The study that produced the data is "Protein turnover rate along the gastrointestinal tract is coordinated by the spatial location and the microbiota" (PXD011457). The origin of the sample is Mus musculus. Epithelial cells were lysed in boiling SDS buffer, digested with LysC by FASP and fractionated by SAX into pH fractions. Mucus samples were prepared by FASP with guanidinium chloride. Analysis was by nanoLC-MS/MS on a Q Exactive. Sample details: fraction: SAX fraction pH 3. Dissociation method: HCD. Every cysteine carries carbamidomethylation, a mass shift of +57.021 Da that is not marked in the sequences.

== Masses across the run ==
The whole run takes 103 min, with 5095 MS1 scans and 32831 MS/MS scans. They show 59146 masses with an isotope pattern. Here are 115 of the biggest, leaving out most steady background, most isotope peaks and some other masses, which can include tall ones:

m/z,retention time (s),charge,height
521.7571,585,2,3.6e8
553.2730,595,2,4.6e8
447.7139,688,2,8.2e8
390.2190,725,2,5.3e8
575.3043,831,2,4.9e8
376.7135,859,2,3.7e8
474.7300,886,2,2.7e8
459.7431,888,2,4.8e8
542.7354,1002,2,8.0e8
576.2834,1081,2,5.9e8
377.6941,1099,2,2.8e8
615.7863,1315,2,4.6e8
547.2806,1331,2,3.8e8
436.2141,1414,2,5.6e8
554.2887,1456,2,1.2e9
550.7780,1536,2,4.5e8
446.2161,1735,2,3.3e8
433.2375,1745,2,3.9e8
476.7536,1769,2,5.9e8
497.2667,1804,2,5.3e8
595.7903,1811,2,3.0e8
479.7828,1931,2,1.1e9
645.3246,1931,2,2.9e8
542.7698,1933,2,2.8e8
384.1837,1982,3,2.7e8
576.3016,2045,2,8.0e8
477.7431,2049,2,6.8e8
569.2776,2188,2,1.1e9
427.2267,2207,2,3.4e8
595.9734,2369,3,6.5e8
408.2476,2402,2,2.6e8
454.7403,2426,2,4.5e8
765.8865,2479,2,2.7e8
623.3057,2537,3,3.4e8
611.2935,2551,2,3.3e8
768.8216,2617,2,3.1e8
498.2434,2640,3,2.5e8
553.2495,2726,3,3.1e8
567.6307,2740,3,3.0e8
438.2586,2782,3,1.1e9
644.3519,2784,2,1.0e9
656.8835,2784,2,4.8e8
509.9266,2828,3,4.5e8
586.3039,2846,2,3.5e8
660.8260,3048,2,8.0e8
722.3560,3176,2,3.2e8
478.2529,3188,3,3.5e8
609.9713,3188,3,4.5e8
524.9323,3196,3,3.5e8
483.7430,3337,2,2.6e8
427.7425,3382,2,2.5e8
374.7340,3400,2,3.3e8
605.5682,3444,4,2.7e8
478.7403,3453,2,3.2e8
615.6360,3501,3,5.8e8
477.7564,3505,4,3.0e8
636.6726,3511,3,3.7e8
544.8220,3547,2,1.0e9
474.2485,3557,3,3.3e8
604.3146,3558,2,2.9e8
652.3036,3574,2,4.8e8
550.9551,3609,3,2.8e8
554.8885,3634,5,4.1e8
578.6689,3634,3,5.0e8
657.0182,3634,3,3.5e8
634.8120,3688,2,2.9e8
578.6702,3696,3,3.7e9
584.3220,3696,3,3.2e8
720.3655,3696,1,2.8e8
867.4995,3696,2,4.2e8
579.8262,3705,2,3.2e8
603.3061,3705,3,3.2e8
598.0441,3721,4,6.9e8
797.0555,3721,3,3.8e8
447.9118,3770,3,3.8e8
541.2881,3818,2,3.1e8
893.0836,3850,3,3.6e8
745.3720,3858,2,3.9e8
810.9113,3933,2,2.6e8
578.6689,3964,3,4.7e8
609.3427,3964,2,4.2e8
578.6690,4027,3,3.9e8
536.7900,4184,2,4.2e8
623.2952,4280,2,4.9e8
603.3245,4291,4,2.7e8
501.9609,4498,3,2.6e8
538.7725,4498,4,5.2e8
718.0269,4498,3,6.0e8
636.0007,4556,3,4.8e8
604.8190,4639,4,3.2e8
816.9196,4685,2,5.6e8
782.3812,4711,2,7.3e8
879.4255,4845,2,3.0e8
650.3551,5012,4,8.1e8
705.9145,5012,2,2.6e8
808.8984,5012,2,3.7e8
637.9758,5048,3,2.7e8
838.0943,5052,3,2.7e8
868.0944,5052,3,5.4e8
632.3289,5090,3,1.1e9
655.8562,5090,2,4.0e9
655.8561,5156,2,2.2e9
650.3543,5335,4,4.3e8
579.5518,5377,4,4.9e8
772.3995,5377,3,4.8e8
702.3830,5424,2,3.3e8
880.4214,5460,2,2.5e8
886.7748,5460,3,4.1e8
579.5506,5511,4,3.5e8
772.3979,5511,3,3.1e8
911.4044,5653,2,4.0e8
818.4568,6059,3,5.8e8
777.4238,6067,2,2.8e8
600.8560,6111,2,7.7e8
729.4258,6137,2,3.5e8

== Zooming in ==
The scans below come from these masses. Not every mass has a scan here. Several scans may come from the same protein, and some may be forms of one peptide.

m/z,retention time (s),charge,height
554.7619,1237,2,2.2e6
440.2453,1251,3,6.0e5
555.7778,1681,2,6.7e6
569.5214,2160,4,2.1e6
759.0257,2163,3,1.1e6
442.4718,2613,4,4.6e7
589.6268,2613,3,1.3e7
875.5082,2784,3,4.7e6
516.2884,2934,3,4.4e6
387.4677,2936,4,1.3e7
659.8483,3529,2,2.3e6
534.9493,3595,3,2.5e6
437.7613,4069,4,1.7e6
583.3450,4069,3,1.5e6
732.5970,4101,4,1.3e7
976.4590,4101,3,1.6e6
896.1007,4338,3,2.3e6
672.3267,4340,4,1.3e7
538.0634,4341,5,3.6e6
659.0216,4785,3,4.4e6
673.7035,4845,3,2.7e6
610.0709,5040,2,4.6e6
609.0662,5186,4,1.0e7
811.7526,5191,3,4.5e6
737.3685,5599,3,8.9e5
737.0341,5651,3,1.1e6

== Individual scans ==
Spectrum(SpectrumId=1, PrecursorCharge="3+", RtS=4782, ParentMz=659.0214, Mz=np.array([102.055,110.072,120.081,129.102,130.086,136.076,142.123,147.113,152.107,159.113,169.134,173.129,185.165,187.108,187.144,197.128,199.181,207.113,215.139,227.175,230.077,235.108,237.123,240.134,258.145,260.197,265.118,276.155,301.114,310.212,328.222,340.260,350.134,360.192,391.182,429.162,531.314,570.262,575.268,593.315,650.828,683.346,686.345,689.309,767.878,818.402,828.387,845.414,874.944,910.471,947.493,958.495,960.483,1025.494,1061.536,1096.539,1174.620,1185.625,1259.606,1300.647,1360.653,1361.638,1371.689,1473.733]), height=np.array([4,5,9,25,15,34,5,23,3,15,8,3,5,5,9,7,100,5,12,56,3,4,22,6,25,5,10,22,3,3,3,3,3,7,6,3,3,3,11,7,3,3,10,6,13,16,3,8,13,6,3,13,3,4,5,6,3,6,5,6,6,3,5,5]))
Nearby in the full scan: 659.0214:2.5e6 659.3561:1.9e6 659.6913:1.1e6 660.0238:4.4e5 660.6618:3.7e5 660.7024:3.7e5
First choice: LLLTYADNILRNPSDEK 99%
Protein: Peptide-N(4)-(N-acetyl-beta-glucosaminyl)asparagine amidase (Ngly1, Q9JI78)
Labelled peaks: 147.113 y1; 276.155 y2; 391.182 y3; 575.268 y5; 689.309 y6; 845.414 y7; 958.495 y8; 1185.625 y10; 593.315 y10²⁺; 1300.647 y11; 650.828 y11²⁺; 1371.689 y12; 686.345 y12²⁺; 767.878 y13²⁺; 818.402 y14²⁺; 874.944 y15²⁺; 227.175 b2; 340.260 b3; 129.102 y1-H2O; 130.086 y1-NH3; 258.145 y2-H2O; 828.387 y7-NH3; 199.181 a2; 187.144 int LT-CO; 197.128 int LT-H2O; 207.113 int YA-CO; 215.139 int LT; 230.077 int DN; 235.108 int YA; 237.123 int TY-CO; 265.118 int TY; 301.114 int ADN; 310.212 int LLT-H2O; 328.222 int LLT; 350.134 int YAD; 429.162 int PSDE; 102.055 immonium E; 136.076 immonium Y

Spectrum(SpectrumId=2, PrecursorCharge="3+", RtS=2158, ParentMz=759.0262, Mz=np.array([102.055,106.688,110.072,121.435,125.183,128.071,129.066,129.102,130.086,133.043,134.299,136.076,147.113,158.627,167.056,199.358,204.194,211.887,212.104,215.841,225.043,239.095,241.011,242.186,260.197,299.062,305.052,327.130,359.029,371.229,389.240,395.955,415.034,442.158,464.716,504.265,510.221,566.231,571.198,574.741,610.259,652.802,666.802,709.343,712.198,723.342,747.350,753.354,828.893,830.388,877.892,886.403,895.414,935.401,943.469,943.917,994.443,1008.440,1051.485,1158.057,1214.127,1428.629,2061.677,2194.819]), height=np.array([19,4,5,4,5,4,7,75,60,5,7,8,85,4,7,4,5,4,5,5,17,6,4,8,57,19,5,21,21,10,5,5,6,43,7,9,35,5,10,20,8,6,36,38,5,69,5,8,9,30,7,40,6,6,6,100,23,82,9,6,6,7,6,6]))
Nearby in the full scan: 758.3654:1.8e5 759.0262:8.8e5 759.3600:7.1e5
First choice: CGGETRSRDEALLPNDDELK 99%
Protein: Peptide-N(4)-(N-acetyl-beta-glucosaminyl)asparagine amidase (Ngly1, Q9JI78)
Labelled peaks: 147.113 y1; 260.197 y2; 389.240 y3; 504.265 y4; 830.388 y7; 943.469 y8; 510.221 b9²⁺; 574.741 b10²⁺; 610.259 b11²⁺; 666.802 b12²⁺; 723.342 b13²⁺; 828.893 b15²⁺; 886.403 b16²⁺; 943.917 b17²⁺; 1008.440 b18²⁺; 129.102 y1-H2O; 130.086 y1-NH3; 242.186 y2-H2O; 371.229 y3-H2O; 566.231 b10-NH3²⁺; 877.892 b16-NH3²⁺; 935.401 b17-NH3²⁺; 133.043 a1; 753.354 parent-NH3³⁺; 212.104 int PN; 327.130 int PND; 442.158 int PNDD; 571.198 int PNDDE; 102.055 immonium E

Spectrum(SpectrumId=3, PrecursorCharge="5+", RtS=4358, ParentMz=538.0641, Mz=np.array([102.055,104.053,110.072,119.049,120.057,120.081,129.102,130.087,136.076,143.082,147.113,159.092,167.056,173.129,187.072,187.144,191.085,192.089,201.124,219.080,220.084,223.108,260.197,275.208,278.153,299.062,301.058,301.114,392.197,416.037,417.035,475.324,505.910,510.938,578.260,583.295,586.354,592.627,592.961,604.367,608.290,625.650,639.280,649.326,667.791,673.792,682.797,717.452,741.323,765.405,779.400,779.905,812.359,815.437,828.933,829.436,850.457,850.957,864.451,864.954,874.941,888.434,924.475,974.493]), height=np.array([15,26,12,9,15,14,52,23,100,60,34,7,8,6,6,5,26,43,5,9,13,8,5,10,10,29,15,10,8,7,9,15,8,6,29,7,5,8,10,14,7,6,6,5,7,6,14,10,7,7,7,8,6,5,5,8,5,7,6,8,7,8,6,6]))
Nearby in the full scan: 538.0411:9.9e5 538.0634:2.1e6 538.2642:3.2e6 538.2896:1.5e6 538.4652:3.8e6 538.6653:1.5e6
First choice: SMAENRHLQYERFIVAYGENMK 90%
Protein: Thiol S-methyltransferase TMT1B (Tmt1b, Q9DD20)
Labelled peaks: 147.113 y1; 278.153 y2; 392.197 y3; 578.260 y5; 741.323 y6; 812.359 y7; 219.080 b2; 505.910 b12³⁺; 888.434 b14²⁺; 592.627 b14³⁺; 625.650 b15³⁺; 649.326 b16³⁺; 129.102 y1-H2O; 130.087 y1-NH3; 191.085 a2; 301.114 int GEN; 102.055 immonium E; 104.053 immonium M; 110.072 immonium H; 120.081 immonium F; 136.076 immonium Y; 592.961 b14³⁺ iso1

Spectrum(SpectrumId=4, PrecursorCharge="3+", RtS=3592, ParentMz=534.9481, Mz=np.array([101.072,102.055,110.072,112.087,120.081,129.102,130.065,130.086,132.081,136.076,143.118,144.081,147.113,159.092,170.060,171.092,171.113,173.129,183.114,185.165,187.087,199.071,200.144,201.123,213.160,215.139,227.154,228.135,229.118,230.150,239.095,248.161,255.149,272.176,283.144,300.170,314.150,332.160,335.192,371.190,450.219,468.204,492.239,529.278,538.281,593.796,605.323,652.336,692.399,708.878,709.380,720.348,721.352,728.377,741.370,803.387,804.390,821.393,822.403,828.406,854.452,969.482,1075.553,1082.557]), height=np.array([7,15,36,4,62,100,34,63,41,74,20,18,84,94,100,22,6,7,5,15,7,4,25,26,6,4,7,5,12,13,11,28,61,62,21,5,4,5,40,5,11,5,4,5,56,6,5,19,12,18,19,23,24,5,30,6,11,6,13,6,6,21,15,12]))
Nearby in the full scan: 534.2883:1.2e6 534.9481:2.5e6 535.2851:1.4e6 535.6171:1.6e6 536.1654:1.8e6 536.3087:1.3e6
First choice: WLVEPRCLVDSTK 99%
Protein: LLGL scribble cell polarity complex component 2 (Llgl2, Q3TJ91)
Labelled peaks: 147.113 y1; 248.161 y2; 335.192 y3; 450.219 y4; 822.403 y7; 1075.553 y9; 538.281 y9²⁺; 652.336 y11²⁺; 708.878 y12²⁺; 300.170 b2; 129.102 y1-H2O; 130.086 y1-NH3; 230.150 y2-H2O; 804.390 y7-H2O; 593.796 y10-H2O²⁺; 720.348 b12-NH3²⁺; 272.176 a2; 529.278 parent-NH3³⁺; 741.370 int PRCLVD; 102.055 immonium E; 112.087 immonium R-NH3; 159.092 immonium W; 709.380 y12²⁺ iso1

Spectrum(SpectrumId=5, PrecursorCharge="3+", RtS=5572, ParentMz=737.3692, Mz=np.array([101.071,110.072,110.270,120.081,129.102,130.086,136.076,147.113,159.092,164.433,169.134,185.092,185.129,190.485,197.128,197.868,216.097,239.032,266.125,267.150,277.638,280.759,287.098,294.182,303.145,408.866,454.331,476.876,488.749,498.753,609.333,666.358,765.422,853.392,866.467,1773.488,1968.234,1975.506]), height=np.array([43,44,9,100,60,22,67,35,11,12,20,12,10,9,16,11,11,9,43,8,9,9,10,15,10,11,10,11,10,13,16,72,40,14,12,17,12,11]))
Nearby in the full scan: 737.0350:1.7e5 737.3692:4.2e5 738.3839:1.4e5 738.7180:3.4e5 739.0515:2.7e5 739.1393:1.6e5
First choice: AGHFPNTQLFDNTVGAYRSL at M+2 90%
Protein: Transmembrane protein 223 (Tmem223, Q9CQE2)
Labelled peaks: 609.333 y5; 666.358 y6; 765.422 y7; 866.467 y8; 266.125 b3; 853.392 b8; 101.071 a2; 216.097 int NT; 110.072 immonium H; 120.081 immonium F; 136.076 immonium Y

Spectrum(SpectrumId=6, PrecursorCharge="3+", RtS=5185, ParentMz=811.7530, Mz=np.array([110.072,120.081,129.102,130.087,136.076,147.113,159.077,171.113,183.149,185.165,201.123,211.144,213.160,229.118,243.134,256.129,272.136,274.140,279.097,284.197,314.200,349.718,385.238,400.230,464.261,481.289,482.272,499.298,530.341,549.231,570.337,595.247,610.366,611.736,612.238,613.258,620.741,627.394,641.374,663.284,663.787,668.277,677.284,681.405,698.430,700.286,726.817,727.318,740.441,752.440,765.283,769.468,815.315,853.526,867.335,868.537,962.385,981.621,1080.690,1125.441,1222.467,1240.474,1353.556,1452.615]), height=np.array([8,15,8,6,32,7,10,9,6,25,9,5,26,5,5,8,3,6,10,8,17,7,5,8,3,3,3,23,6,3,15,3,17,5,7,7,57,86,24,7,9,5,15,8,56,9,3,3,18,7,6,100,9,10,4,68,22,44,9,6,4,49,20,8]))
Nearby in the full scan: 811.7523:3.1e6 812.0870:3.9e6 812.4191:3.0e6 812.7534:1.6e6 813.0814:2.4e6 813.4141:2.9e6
First choice: TGSETHSDFYDIVLVAAPLNRK 99%
Protein: Prenylcysteine oxidase 1 (Pcyox1, Q9CQF9)
Labelled peaks: 147.113 y1; 530.341 y4; 627.394 y5; 314.200 y5²⁺; 698.430 y6; 349.718 y6²⁺; 769.468 y7; 385.238 y7²⁺; 868.537 y8; 981.621 y9; 1080.690 y10; 159.077 b2; 613.258 b6; 700.286 b7; 815.315 b8; 962.385 b9; 1125.441 b10; 1240.474 b11; 620.741 b11²⁺; 1353.556 b12; 677.284 b12²⁺; 726.817 b13²⁺; 129.102 y1-H2O; 130.087 y1-NH3; 400.230 y3-NH3; 610.366 y5-NH3; 681.405 y6-NH3; 752.440 y7-NH3; 595.247 b6-H2O; 1222.467 b11-H2O; 611.736 b11-H2O²⁺; 668.277 b12-H2O²⁺; 171.113 int VA; 183.149 int PL-CO; 185.165 int IV-CO; 201.123 int DI-CO; 211.144 int PL; 213.160 int IV; 229.118 int DI; 279.097 int YD; 284.197 int LVA; 481.289 int PLNR; 110.072 immonium H; 120.081 immonium F; 136.076 immonium Y; 612.238 b11-H2O²⁺ iso1; 727.318 b13²⁺ iso1

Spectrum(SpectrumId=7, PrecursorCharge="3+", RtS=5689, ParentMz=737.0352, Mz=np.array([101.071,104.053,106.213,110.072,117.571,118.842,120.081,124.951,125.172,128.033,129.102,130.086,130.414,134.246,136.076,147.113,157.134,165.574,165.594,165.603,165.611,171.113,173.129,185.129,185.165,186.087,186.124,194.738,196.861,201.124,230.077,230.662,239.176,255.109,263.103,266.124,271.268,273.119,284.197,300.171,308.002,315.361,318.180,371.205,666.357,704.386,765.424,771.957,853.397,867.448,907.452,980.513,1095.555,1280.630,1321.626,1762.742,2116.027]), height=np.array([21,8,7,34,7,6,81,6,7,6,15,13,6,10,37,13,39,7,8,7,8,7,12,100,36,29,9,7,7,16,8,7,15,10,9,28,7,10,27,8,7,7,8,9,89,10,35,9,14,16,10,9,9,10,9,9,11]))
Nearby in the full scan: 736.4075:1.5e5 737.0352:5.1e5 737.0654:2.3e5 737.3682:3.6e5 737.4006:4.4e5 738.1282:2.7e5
First choice: AGHFPNTQLFDNTVGAYRSL at M+1 90%
Protein: Transmembrane protein 223 (Tmem223, Q9CQE2)
Labelled peaks: 666.357 y6; 765.424 y7; 980.513 y9; 266.124 b3; 853.397 b8; 201.124 y2-H2O; 101.071 a2; 110.072 immonium H; 120.081 immonium F; 136.076 immonium Y

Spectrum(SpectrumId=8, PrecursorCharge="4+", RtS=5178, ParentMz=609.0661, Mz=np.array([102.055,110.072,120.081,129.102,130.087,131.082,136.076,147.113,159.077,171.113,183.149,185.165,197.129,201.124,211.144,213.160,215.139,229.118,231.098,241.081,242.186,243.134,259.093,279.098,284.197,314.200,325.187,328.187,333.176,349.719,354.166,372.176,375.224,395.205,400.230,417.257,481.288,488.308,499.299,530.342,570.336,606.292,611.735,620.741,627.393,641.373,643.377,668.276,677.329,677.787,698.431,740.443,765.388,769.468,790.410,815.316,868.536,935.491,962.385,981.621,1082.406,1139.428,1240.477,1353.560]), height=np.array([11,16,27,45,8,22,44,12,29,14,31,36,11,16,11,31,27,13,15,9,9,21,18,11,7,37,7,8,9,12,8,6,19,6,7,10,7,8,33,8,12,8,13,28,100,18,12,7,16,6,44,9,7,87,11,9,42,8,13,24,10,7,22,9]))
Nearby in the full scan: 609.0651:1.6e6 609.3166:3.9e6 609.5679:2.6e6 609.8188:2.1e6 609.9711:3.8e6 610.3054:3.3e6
Same neutral mass as scan 6, in a different charge state and at about the same time. Shared peaks include scan 6's y4, y5, y5²⁺, y6, y6²⁺, y7, y8 and y9.
First choice: TGSETHSDFYDIVLVAAPLNRK 99%
Protein: Prenylcysteine oxidase 1 (Pcyox1, Q9CQF9)
Labelled peaks: 147.113 y1; 417.257 y3; 530.342 y4; 627.393 y5; 314.200 y5²⁺; 698.431 y6; 349.719 y6²⁺; 769.468 y7; 868.536 y8; 981.621 y9; 159.077 b2; 815.316 b8; 962.385 b9; 1240.477 b11; 620.741 b11²⁺; 1353.560 b12; 129.102 y1-H2O; 130.087 y1-NH3; 400.230 y3-NH3; 611.735 b11-H2O²⁺; 668.276 b12-H2O²⁺; 131.082 a2; 171.113 int VA; 183.149 int PL-CO; 185.165 int IV-CO; 201.124 int DI-CO; 211.144 int PL; 213.160 int IV; 229.118 int DI; 231.098 int ET; 279.098 int YD; 284.197 int LVA; 325.187 int PLN; 328.187 int DIV; 481.288 int PLNR; 102.055 immonium E; 110.072 immonium H; 120.081 immonium F; 136.076 immonium Y

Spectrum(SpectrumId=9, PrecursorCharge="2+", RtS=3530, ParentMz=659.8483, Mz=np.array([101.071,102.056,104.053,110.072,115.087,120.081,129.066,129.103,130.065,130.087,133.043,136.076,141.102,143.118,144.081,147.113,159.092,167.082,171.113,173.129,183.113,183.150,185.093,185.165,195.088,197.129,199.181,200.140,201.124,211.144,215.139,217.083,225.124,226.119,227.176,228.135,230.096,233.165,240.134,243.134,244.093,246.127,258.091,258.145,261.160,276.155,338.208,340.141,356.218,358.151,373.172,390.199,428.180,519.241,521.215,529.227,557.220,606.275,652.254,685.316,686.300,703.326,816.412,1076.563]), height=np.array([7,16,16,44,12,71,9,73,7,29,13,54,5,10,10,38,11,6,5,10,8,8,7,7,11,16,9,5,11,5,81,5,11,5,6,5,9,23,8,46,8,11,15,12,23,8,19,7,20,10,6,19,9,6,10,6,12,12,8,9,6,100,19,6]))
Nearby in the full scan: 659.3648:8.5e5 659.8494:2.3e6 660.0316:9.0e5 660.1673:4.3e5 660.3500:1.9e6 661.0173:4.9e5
First choice: EILFIPSENEK 99%
Protein: Peptide-N(4)-(N-acetyl-beta-glucosaminyl)asparagine amidase (Ngly1, Q9JI78)
Labelled peaks: 147.113 y1; 276.155 y2; 390.199 y3; 519.241 y4; 606.275 y5; 703.326 y6; 816.412 y7; 1076.563 y9; 243.134 b2; 356.218 b3; 129.103 y1-H2O; 130.087 y1-NH3; 258.145 y2-H2O; 373.172 y3-NH3; 685.316 y6-H2O; 686.300 y6-NH3; 225.124 b2-H2O; 338.208 b3-H2O; 102.056 a1; 215.139 a2; 167.082 int PS-H2O; 183.150 int IP-CO; 185.093 int PS; 199.181 int IL-CO; 211.144 int IP; 217.083 int SE; 227.176 int IL; 233.165 int LF-CO; 244.093 int EN; 261.160 int LF; 428.180 int PSEN; 557.220 int PSENE; 120.081 immonium F

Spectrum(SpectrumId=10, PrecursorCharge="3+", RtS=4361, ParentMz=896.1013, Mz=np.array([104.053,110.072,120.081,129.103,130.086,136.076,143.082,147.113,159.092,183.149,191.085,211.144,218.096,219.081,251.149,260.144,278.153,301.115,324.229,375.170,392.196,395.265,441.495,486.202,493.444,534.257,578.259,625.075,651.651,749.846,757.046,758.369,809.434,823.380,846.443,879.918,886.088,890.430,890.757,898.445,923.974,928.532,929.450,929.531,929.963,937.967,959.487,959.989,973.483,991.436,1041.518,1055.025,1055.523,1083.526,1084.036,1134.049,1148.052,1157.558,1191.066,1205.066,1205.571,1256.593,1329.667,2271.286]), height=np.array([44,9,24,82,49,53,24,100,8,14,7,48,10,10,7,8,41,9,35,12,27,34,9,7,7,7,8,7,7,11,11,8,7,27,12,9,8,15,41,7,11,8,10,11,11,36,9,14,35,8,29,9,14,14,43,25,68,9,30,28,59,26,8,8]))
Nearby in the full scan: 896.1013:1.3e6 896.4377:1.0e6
Same neutral mass as scan 3, at another charge and at about the same time. Shared peaks include that scan's b2, y1, y2, y3 and y5.
First choice: SMAENRHLQYERFIVAYGENMK 90%
Protein: Thiol S-methyltransferase TMT1B (Tmt1b, Q9DD20)
Labelled peaks: 147.113 y1; 278.153 y2; 392.196 y3; 578.259 y5; 219.081 b2; 534.257 b9²⁺; 758.369 b12²⁺; 937.967 b15²⁺; 973.483 b16²⁺; 1055.025 b17²⁺; 1083.526 b18²⁺; 1148.052 b19²⁺; 1205.066 b20²⁺; 129.103 y1-H2O; 130.086 y1-NH3; 260.144 y2-H2O; 375.170 y3-NH3; 749.846 b12-NH3²⁺; 823.380 b13-NH3²⁺; 879.918 b14-NH3²⁺; 929.450 b15-NH3²⁺; 191.085 a2; 890.430 parent-NH3³⁺; 251.149 int HL; 301.115 int GEN; 104.053 immonium M; 110.072 immonium H; 120.081 immonium F; 136.076 immonium Y; 890.757 parent-NH3³⁺ iso1; 1055.523 b17²⁺ iso1; 1205.571 b20²⁺ iso1

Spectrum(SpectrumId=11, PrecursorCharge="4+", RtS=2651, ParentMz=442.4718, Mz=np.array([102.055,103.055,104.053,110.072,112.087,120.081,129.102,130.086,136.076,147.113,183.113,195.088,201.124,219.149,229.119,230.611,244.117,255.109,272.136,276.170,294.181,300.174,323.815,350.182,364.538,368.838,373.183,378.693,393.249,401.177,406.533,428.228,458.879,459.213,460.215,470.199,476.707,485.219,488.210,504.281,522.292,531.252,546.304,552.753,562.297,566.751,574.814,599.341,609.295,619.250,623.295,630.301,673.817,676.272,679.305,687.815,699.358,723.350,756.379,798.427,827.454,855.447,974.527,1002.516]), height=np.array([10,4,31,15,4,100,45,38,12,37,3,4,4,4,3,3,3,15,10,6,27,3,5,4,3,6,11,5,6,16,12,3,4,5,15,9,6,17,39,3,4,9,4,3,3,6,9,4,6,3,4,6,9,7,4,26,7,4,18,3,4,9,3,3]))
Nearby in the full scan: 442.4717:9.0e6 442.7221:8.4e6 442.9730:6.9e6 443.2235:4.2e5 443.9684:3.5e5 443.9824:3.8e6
First choice: DRESMGHRYIEVFK 99%
Protein: Heterogeneous nuclear ribonucleoprotein F (Hnrnpf, Q9Z2X1)
Labelled peaks: 147.113 y1; 294.181 y2; 393.249 y3; 522.292 y4; 546.304 y8²⁺; 364.538 y8³⁺; 574.814 y9²⁺; 272.136 b2; 401.177 b3; 488.210 b4; 619.250 b5; 676.272 b6; 485.219 b8²⁺; 323.815 b8³⁺; 566.751 b9²⁺; 623.295 b10²⁺; 687.815 b11²⁺; 458.879 b11³⁺; 129.102 y1-H2O; 130.086 y1-NH3; 276.170 y2-H2O; 504.281 y4-H2O; 255.109 b2-NH3; 470.199 b4-H2O; 476.707 b8-NH3²⁺; 679.305 b11-NH3²⁺; 373.183 a3; 460.215 a4; 195.088 int GH; 201.124 int EV-CO; 229.119 int EV; 562.297 int RYIE; 102.055 immonium E; 104.053 immonium M; 110.072 immonium H; 112.087 immonium R-NH3; 120.081 immonium F; 136.076 immonium Y; 459.213 b11³⁺ iso1

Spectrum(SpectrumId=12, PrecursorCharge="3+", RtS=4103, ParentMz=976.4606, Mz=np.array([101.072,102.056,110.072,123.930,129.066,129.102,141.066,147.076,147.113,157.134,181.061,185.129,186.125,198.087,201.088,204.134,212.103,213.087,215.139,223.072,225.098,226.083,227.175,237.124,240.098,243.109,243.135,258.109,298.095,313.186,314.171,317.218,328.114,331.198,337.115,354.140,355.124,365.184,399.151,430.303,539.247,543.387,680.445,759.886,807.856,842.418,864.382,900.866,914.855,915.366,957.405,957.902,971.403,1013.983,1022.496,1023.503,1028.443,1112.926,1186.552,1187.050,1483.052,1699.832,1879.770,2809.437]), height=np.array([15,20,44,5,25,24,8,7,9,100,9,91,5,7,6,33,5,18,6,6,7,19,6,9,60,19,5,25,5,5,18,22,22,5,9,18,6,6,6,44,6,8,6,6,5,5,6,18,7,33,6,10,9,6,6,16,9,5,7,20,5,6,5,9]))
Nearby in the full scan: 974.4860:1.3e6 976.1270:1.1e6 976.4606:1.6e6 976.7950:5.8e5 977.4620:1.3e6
First choice: ALEQNPDDAQYYCQRAYCHILLGK at M+1 90%
Protein: Protein SGT1 homolog (Sugt1, Q9CX34)
Labelled peaks: 147.113 y1; 204.134 y2; 317.218 y3; 430.303 y4; 543.387 y5; 680.445 y6; 759.886 y12²⁺; 1022.496 y16²⁺; 185.129 b2; 314.171 b3; 129.102 y1-H2O; 186.125 y2-H2O; 1013.983 y16-NH3²⁺; 539.247 b5-NH3; 157.134 a2; 212.103 int NP; 213.087 int PD; 215.139 int LE-CO; 227.175 int IL; 240.098 int EQ-H2O; 243.109 int QN; 243.135 int LE; 258.109 int EQ; 298.095 int CH; 328.114 int PDD; 399.151 int PDDA; 101.072 immonium Q; 102.056 immonium E; 110.072 immonium H

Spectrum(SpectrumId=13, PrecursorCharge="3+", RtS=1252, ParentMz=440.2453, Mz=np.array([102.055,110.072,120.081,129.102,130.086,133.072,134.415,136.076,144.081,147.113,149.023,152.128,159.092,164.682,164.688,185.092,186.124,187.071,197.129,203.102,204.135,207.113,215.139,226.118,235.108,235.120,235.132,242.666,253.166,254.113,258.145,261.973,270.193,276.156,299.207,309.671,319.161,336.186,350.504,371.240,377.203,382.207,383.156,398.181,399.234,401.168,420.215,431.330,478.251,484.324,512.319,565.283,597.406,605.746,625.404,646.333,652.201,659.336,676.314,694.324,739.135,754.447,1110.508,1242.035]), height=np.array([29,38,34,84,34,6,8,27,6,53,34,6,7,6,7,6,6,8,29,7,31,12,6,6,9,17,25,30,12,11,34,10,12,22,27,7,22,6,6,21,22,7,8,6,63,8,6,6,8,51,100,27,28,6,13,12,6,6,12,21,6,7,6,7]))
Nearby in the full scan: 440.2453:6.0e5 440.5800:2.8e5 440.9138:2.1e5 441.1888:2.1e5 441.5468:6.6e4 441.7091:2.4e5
First choice: IRELIESTTEK 99%
Protein: Protein mono-ADP-ribosyltransferase PARP14 (Parp14, Q2EMV9)
Labelled peaks: 147.113 y1; 276.156 y2; 377.203 y3; 478.251 y4; 565.283 y5; 694.324 y6; 270.193 b2; 399.234 b3; 512.319 b4; 625.404 b5; 754.447 b6; 129.102 y1-H2O; 130.086 y1-NH3; 258.145 y2-H2O; 676.314 y6-H2O; 253.166 b2-NH3; 382.207 b3-NH3; 371.240 a3; 484.324 a4; 597.406 a5; 102.055 immonium E

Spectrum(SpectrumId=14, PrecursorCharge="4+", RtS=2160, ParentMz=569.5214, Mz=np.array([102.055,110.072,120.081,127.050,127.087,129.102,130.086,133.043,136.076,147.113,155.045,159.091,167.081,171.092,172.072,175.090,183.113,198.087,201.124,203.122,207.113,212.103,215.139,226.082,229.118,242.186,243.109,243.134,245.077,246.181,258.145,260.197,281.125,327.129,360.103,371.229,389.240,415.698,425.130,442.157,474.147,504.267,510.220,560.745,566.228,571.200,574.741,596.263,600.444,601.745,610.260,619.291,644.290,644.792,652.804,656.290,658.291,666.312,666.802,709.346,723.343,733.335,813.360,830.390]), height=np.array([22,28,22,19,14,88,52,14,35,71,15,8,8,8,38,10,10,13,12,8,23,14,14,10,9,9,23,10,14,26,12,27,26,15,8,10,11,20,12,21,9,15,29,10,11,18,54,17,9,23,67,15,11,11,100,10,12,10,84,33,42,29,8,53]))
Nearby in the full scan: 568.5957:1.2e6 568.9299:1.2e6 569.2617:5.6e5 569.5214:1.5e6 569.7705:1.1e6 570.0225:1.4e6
Same neutral mass as scan 2, at another charge and at about the same time. Shared peaks include that scan's b11²⁺, b12²⁺, b13²⁺, y1, y2, y3, y4 and y7.
First choice: CGGETRSRDEALLPNDDELK 99%
Protein: Peptide-N(4)-(N-acetyl-beta-glucosaminyl)asparagine amidase (Ngly1, Q9JI78)
Labelled peaks: 147.113 y1; 260.197 y2; 389.240 y3; 504.267 y4; 619.291 y5; 733.335 y6; 830.390 y7; 415.698 y7²⁺; 510.220 b9²⁺; 574.741 b10²⁺; 610.260 b11²⁺; 666.802 b12²⁺; 723.343 b13²⁺; 129.102 y1-H2O; 130.086 y1-NH3; 242.186 y2-H2O; 371.229 y3-H2O; 813.360 y7-NH3; 566.228 b10-NH3²⁺; 601.745 b11-NH3²⁺; 658.291 b12-NH3²⁺; 133.043 a1; 212.103 int PN; 215.139 int EL-CO; 243.134 int EL; 245.077 int DE; 327.129 int PND; 360.103 int DDE; 442.157 int PNDD; 474.147 int NDDE; 571.200 int PNDDE; 102.055 immonium E

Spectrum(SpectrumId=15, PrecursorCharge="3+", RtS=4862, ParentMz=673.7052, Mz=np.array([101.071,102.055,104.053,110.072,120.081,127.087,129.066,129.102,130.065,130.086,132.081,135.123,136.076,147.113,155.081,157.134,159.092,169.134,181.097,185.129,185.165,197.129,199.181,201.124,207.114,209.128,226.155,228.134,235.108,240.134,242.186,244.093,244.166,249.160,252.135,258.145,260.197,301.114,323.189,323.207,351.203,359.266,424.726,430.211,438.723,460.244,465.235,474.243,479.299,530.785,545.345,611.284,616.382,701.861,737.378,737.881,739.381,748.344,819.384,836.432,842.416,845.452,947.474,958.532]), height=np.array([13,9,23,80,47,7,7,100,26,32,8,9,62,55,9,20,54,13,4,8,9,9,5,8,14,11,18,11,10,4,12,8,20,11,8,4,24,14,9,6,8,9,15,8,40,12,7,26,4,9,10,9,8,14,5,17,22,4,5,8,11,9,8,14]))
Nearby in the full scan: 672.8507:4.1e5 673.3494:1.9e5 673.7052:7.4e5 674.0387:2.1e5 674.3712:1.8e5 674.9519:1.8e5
First choice: KPGPVMEHALLNDAWVLK at M+1 98%
Protein: LLGL scribble cell polarity complex component 2 (Llgl2, Q3TJ91)
Labelled peaks: 147.113 y1; 260.197 y2; 359.266 y3; 545.345 y4; 616.382 y5; 845.452 y7; 958.532 y8; 226.155 b2; 479.299 b5; 739.381 b7; 438.723 b8²⁺; 947.474 b9; 474.243 b9²⁺; 530.785 b10²⁺; 701.861 b13²⁺; 737.378 b14²⁺; 129.102 y1-H2O; 130.086 y1-NH3; 242.186 y2-H2O; 209.128 b2-NH3; 430.211 b8-NH3²⁺; 465.235 b9-H2O²⁺; 127.087 int PG-CO; 155.081 int PG; 157.134 int AL-CO; 169.134 int PV-CO; 185.129 int AL; 197.129 int PV; 228.134 int LN; 252.135 int PGP; 301.114 int NDA; 351.203 int PGPV; 611.284 int PGPVME; 102.055 immonium E; 104.053 immonium M; 110.072 immonium H; 159.092 immonium W; 737.881 b14²⁺ iso1

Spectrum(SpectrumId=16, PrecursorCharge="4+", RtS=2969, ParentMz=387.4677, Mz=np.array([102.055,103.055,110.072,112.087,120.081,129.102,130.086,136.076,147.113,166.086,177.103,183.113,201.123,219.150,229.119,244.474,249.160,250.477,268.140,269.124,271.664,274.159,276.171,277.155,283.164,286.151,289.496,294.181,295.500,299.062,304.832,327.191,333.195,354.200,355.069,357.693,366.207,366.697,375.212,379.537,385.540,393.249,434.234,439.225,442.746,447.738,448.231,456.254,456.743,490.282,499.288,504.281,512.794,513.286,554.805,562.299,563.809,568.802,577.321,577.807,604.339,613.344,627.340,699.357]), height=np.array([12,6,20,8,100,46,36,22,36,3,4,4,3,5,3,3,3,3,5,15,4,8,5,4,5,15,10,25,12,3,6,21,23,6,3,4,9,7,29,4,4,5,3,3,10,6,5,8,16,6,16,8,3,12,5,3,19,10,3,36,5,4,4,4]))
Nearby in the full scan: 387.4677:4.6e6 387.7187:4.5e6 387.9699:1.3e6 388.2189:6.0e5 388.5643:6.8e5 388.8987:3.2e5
First choice: ERIGHRYIEVFK 99%
Protein: Heterogeneous nuclear ribonucleoprotein F (Hnrnpf, Q9Z2X1)
Labelled peaks: 147.113 y1; 294.181 y2; 393.249 y3; 286.151 b2; 456.254 b4; 375.212 b6²⁺; 250.477 b6³⁺; 456.743 b7²⁺; 304.832 b7³⁺; 513.286 b8²⁺; 577.807 b9²⁺; 385.540 b9³⁺; 627.340 b10²⁺; 129.102 y1-H2O; 130.086 y1-NH3; 276.171 y2-H2O; 277.155 y2-NH3; 504.281 y4-H2O; 268.140 b2-H2O; 269.124 b2-NH3; 366.207 b6-H2O²⁺; 366.697 b6-NH3²⁺; 447.738 b7-H2O²⁺; 448.231 b7-NH3²⁺; 568.802 b9-H2O²⁺; 102.055 a1; 201.123 int EV-CO; 229.119 int EV; 562.299 int RYIE; 110.072 immonium H; 112.087 immonium R-NH3; 120.081 immonium F; 136.076 immonium Y

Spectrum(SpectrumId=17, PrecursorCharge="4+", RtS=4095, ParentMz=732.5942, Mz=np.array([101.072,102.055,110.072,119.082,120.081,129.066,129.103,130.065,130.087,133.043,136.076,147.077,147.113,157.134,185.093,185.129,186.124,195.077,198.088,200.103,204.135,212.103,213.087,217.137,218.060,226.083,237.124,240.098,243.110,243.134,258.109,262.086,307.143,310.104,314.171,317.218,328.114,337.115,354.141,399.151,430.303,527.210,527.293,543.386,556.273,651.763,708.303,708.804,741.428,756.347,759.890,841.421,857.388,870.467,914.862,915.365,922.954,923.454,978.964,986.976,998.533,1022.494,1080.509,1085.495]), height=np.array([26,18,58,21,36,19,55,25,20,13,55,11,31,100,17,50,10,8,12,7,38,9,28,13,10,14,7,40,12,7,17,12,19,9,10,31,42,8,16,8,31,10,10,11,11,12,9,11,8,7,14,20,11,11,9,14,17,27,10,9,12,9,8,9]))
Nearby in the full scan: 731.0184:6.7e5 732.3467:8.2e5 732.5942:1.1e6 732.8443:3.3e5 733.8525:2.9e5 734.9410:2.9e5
First choice: ALEQNPDDAQYYCQRAYCHILLGK at M+1 85%; else ALEQN[+0.9840]PDDAQYYCQRAYCHILLGK 5%
Protein: Protein SGT1 homolog (Sugt1, Q9CX34)
Labelled peaks under the best match: 147.113 y1; 204.135 y2; 317.218 y3; 430.303 y4; 543.386 y5; 759.890 y12²⁺; 841.421 y13²⁺; 922.954 y14²⁺; 986.976 y15²⁺; 1022.494 y16²⁺; 185.129 b2; 314.171 b3; 556.273 b5; 129.103 y1-H2O; 130.087 y1-NH3; 186.124 y2-H2O; 157.134 a2; 185.093 int PD-CO; 200.103 int AQ; 212.103 int NP; 213.087 int PD; 240.098 int EQ-H2O; 243.110 int QN; 243.134 int LE; 258.109 int EQ; 328.114 int PDD; 399.151 int PDDA; 527.210 int PDDAQ; 101.072 immonium Q; 102.055 immonium E; 110.072 immonium H; 133.043 immonium C(cam); 136.076 immonium Y; 923.454 y14²⁺ iso1

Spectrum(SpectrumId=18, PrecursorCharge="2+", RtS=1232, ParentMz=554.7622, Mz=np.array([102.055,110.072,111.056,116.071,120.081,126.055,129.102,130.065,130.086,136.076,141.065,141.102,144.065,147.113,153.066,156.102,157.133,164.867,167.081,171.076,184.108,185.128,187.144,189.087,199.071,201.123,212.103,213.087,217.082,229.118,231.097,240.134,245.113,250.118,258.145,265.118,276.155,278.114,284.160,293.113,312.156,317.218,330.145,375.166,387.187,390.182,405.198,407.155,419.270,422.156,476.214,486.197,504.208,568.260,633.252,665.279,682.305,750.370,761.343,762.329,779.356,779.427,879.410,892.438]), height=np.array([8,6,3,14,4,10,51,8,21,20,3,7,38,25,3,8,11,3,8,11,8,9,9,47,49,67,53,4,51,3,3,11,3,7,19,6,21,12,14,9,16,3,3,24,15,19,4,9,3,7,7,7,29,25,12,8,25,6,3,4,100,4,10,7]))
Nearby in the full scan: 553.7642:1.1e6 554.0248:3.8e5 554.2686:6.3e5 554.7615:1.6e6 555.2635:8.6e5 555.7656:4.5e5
First choice: DTLPNYEEK 99%
Protein: Acireductone dioxygenase (Adi1, Q99JT9)
Labelled peaks: 147.113 y1; 276.155 y2; 405.198 y3; 568.260 y4; 682.305 y5; 779.356 y6; 390.182 y6²⁺; 892.438 y7; 217.082 b2; 129.102 y1-H2O; 130.086 y1-NH3; 258.145 y2-H2O; 387.187 y3-H2O; 665.279 y5-NH3; 761.343 y6-H2O; 762.329 y6-NH3; 199.071 b2-H2O; 312.156 b3-H2O; 189.087 a2; 184.108 int PN-CO; 212.103 int PN; 250.118 int NY-CO; 265.118 int YE-CO; 278.114 int NY; 293.113 int YE; 375.166 int PNY; 407.155 int NYE; 422.156 int YEE; 504.208 int PNYE; 633.252 int PNYEE; 102.055 immonium E; 136.076 immonium Y

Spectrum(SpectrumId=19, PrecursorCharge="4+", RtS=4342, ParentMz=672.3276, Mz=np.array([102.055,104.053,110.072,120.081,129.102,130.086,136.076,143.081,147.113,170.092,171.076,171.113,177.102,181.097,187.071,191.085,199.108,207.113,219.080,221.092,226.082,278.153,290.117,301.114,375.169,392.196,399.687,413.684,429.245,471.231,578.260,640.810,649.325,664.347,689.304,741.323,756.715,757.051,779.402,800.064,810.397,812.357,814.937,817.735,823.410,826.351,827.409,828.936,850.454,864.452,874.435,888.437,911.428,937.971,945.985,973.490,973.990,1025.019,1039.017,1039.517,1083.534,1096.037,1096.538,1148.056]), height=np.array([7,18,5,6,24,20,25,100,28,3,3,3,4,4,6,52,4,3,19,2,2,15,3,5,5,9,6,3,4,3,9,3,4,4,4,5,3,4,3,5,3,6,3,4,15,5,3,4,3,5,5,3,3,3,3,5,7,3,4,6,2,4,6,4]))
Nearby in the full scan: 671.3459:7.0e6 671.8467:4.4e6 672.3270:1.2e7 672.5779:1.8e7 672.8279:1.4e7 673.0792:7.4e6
The same neutral mass as scan 10, at another charge and at about the same time. Shared peaks include that scan's b15²⁺, b16²⁺, b18²⁺, b19²⁺, y1, y2, y3 and y5.
First choice: SMAENRHLQYERFIVAYGENMK 99%
Protein: Thiol S-methyltransferase TMT1B (Tmt1b, Q9DD20)
Labelled peaks: 147.113 y1; 278.153 y2; 392.196 y3; 578.260 y5; 741.323 y6; 812.357 y7; 911.428 y8; 664.347 y11²⁺; 810.397 y13²⁺; 874.435 y14²⁺; 756.715 y18³⁺; 823.410 y20³⁺; 219.080 b2; 290.117 b3; 689.304 b6; 413.684 b7²⁺; 888.437 b14²⁺; 937.971 b15²⁺; 973.490 b16²⁺; 649.325 b16³⁺; 1083.534 b18²⁺; 1148.056 b19²⁺; 129.102 y1-H2O; 130.086 y1-NH3; 375.169 y3-NH3; 191.085 a2; 171.113 int VA; 187.071 int GE; 221.092 int YG; 301.114 int GEN; 471.231 int AENR; 102.055 immonium E; 104.053 immonium M; 110.072 immonium H; 120.081 immonium F; 136.076 immonium Y; 757.051 y18³⁺ iso1; 973.990 b16²⁺ iso1

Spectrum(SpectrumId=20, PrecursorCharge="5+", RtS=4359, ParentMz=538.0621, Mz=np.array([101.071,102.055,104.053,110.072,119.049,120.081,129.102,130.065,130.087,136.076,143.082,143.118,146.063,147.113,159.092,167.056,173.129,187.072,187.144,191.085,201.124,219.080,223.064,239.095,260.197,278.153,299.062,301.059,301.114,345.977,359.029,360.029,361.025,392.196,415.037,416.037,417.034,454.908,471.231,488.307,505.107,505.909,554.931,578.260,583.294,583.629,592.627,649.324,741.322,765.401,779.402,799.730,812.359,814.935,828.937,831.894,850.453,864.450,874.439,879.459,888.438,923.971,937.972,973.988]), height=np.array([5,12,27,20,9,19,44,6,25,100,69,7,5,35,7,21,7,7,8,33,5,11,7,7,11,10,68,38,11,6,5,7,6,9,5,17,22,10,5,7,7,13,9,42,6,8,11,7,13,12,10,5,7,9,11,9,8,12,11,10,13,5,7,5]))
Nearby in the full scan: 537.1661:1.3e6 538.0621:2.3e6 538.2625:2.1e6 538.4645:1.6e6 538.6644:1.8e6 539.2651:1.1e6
The same neutral mass as scan 19, at another charge and at about the same time. The peaks in common include scan 19's b15²⁺, b16³⁺, y1, y2, y3, y5, y6 and y7.
First choice: SMAENRHLQYERFIVAYGENMK 99%
Protein: Thiol S-methyltransferase TMT1B (Tmt1b, Q9DD20)
Labelled peaks: 147.113 y1; 278.153 y2; 392.196 y3; 578.260 y5; 741.322 y6; 812.359 y7; 799.730 y19³⁺; 219.080 b2; 505.909 b12³⁺; 831.894 b13²⁺; 554.931 b13³⁺; 888.438 b14²⁺; 592.627 b14³⁺; 937.972 b15²⁺; 649.324 b16³⁺; 129.102 y1-H2O; 130.087 y1-NH3; 191.085 a2; 187.072 int GE; 301.114 int GEN; 471.231 int AENR; 101.071 immonium Q; 102.055 immonium E; 104.053 immonium M; 110.072 immonium H; 120.081 immonium F; 136.076 immonium Y

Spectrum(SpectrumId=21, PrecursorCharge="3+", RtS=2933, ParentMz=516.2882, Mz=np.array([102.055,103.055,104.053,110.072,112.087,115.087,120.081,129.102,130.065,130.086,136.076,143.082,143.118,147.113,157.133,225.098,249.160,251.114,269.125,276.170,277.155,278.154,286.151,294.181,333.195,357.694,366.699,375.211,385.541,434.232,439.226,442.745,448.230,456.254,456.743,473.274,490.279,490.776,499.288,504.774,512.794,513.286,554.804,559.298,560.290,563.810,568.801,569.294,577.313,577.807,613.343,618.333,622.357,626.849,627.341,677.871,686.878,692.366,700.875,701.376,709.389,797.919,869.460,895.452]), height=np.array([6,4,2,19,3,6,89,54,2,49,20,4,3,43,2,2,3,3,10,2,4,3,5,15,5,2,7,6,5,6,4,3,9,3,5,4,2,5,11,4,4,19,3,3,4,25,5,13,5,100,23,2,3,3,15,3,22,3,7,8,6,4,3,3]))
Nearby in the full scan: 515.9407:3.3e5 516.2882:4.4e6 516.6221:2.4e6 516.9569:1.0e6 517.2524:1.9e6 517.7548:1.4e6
The same neutral mass as scan 16, at another charge. Recurring here: scan 16's b4, b6²⁺, b7²⁺, b8²⁺, b9²⁺, b10²⁺, y1 and y2.
First choice: ERIGHRYIEVFK 99%
Protein: Heterogeneous nuclear ribonucleoprotein F (Hnrnpf, Q9Z2X1)
Labelled peaks: 147.113 y1; 294.181 y2; 473.274 y11³⁺; 286.151 b2; 456.254 b4; 375.211 b6²⁺; 456.743 b7²⁺; 513.286 b8²⁺; 577.807 b9²⁺; 627.341 b10²⁺; 700.875 b11²⁺; 129.102 y1-H2O; 130.086 y1-NH3; 276.170 y2-H2O; 277.155 y2-NH3; 622.357 y10-H2O²⁺; 269.125 b2-NH3; 439.226 b4-NH3; 366.699 b6-NH3²⁺; 895.452 b7-NH3; 448.230 b7-NH3²⁺; 504.774 b8-NH3²⁺; 568.801 b9-H2O²⁺; 569.294 b9-NH3²⁺; 618.333 b10-H2O²⁺; 692.366 b11-NH3²⁺; 102.055 a1; 110.072 immonium H; 112.087 immonium R-NH3; 120.081 immonium F; 136.076 immonium Y; 701.376 b11²⁺ iso1

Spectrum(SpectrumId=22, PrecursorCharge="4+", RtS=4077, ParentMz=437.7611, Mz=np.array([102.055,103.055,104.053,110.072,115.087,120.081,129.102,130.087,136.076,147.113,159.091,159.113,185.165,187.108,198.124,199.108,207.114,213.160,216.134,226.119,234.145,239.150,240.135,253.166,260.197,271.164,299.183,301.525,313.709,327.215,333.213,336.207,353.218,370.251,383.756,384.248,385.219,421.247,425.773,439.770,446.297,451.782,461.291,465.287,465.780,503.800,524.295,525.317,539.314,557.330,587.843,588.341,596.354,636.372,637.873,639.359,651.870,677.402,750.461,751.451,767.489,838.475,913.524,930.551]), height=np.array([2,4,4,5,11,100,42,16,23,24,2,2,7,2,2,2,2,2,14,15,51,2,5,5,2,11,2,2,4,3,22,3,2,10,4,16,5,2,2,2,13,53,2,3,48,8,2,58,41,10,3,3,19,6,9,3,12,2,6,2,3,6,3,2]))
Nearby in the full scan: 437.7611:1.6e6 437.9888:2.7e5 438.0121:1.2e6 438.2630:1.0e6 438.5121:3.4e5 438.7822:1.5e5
First choice: LRDRILYFPQIVSK 99%
Protein: Isochorismatase domain-containing protein 2B (Isoc2b, Q9DCC7)
Labelled peaks: 147.113 y1; 234.145 y2; 333.213 y3; 446.297 y4; 336.207 y6²⁺; 385.219 b3; 271.164 b4²⁺; 767.489 b6; 384.248 b6²⁺; 930.551 b7; 465.780 b7²⁺; 539.314 b8²⁺; 587.843 b9²⁺; 651.870 b10²⁺; 129.102 y1-H2O; 130.087 y1-NH3; 216.134 y2-H2O; 557.330 y5-NH3; 253.166 b2-NH3; 524.295 b4-NH3; 750.461 b6-NH3; 913.524 b7-NH3; 159.113 int VS-CO; 185.165 int IV-CO; 187.108 int VS; 198.124 int PQ-CO; 213.160 int IV; 226.119 int PQ; 120.081 immonium F; 136.076 immonium Y; 588.341 b9²⁺ iso1

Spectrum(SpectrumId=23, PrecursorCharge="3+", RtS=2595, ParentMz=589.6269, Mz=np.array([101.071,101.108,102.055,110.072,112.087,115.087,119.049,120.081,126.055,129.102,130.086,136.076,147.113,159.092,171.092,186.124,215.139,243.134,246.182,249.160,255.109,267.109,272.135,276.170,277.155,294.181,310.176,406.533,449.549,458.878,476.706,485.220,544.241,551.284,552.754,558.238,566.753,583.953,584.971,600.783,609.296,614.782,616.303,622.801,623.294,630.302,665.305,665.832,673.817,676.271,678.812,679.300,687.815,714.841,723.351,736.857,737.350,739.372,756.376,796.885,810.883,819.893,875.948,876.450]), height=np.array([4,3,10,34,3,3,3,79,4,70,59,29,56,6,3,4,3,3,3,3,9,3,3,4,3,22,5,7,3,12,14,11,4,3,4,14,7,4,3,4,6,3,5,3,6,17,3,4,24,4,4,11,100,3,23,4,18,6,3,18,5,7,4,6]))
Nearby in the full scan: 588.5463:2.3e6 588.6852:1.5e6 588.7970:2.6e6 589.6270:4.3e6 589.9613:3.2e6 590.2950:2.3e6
Same neutral mass as scan 11, in a different charge state. Recurring here: that scan's b2, b6, b8²⁺, b9²⁺, b10²⁺, b11²⁺, y1 and y2.
First choice: DRESMGHRYIEVFK 99%
Protein: Heterogeneous nuclear ribonucleoprotein F (Hnrnpf, Q9Z2X1)
Labelled peaks: 147.113 y1; 294.181 y2; 551.284 y13³⁺; 272.135 b2; 676.271 b6; 485.220 b8²⁺; 566.753 b9²⁺; 623.294 b10²⁺; 687.815 b11²⁺; 737.350 b12²⁺; 810.883 b13²⁺; 129.102 y1-H2O; 130.086 y1-NH3; 276.170 y2-H2O; 277.155 y2-NH3; 739.372 y12-H2O²⁺; 255.109 b2-NH3; 476.706 b8-NH3²⁺; 558.238 b9-NH3²⁺; 614.782 b10-NH3²⁺; 678.812 b11-H2O²⁺; 679.300 b11-NH3²⁺; 583.953 parent-NH3³⁺; 215.139 int IE-CO; 243.134 int IE; 101.108 immonium K; 102.055 immonium E; 110.072 immonium H; 112.087 immonium R-NH3; 120.081 immonium F; 136.076 immonium Y

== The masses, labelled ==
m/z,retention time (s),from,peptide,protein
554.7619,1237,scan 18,DTLPNYEEK,Adi1
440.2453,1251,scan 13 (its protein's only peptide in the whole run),IRELIESTTEK,Parp14 (rests on one peptide)
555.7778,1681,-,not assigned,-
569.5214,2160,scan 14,CGGETRSRDEALLPNDDELK,Ngly1
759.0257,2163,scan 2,CGGETRSRDEALLPNDDELK,Ngly1
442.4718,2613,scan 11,DRESMGHRYIEVFK,Hnrnpf
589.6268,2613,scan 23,DRESMGHRYIEVFK,Hnrnpf
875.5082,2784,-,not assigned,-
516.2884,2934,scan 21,ERIGHRYIEVFK,Hnrnpf
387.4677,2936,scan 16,ERIGHRYIEVFK,Hnrnpf
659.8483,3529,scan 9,EILFIPSENEK,Ngly1
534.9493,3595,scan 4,WLVEPRCLVDSTK,Llgl2
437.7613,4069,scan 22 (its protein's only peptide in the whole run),LRDRILYFPQIVSK,Isoc2b (rests on one peptide)
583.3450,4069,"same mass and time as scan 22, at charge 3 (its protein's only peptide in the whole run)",LRDRILYFPQIVSK,Isoc2b (rests on one peptide)
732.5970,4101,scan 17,ALEQNPDDAQYYCQRAYCHILLGK at M+1,Sugt1
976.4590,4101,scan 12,ALEQNPDDAQYYCQRAYCHILLGK at M+1,Sugt1
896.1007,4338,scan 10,SMAENRHLQYERFIVAYGENMK,Tmt1b
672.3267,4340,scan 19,SMAENRHLQYERFIVAYGENMK,Tmt1b
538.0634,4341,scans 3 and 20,SMAENRHLQYERFIVAYGENMK,Tmt1b
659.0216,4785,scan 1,LLLTYADNILRNPSDEK,Ngly1
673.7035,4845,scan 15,KPGPVMEHALLNDAWVLK at M+1,Llgl2
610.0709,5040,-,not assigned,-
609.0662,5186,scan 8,TGSETHSDFYDIVLVAAPLNRK,Pcyox1
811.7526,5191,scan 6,TGSETHSDFYDIVLVAAPLNRK,Pcyox1
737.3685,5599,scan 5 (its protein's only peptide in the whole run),AGHFPNTQLFDNTVGAYRSL at M+2,Tmem223 (rests on one peptide)
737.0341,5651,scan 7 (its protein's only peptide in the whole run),AGHFPNTQLFDNTVGAYRSL at M+1,Tmem223 (rests on one peptide)

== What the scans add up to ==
- Scans 1, 2, 9 and 14: 3 peptides of Peptide-N(4)-(N-acetyl-beta-glucosaminyl)asparagine amidase (Ngly1, Q9JI78). These scans cover residues 34-50, 250-269 and 475-485 of its 651 residues.
- Scans 4 and 15: 2 peptides of LLGL scribble cell polarity complex component 2 (Llgl2, Q3TJ91). These scans cover residues 929-941 and 977-994 of its 1027 residues.
- Scans 11, 16, 21 and 23: 2 peptides of Heterogeneous nuclear ribonucleoprotein F (Hnrnpf, Q9Z2X1). These scans cover residues 74-87 and 174-185 of its 415 residues.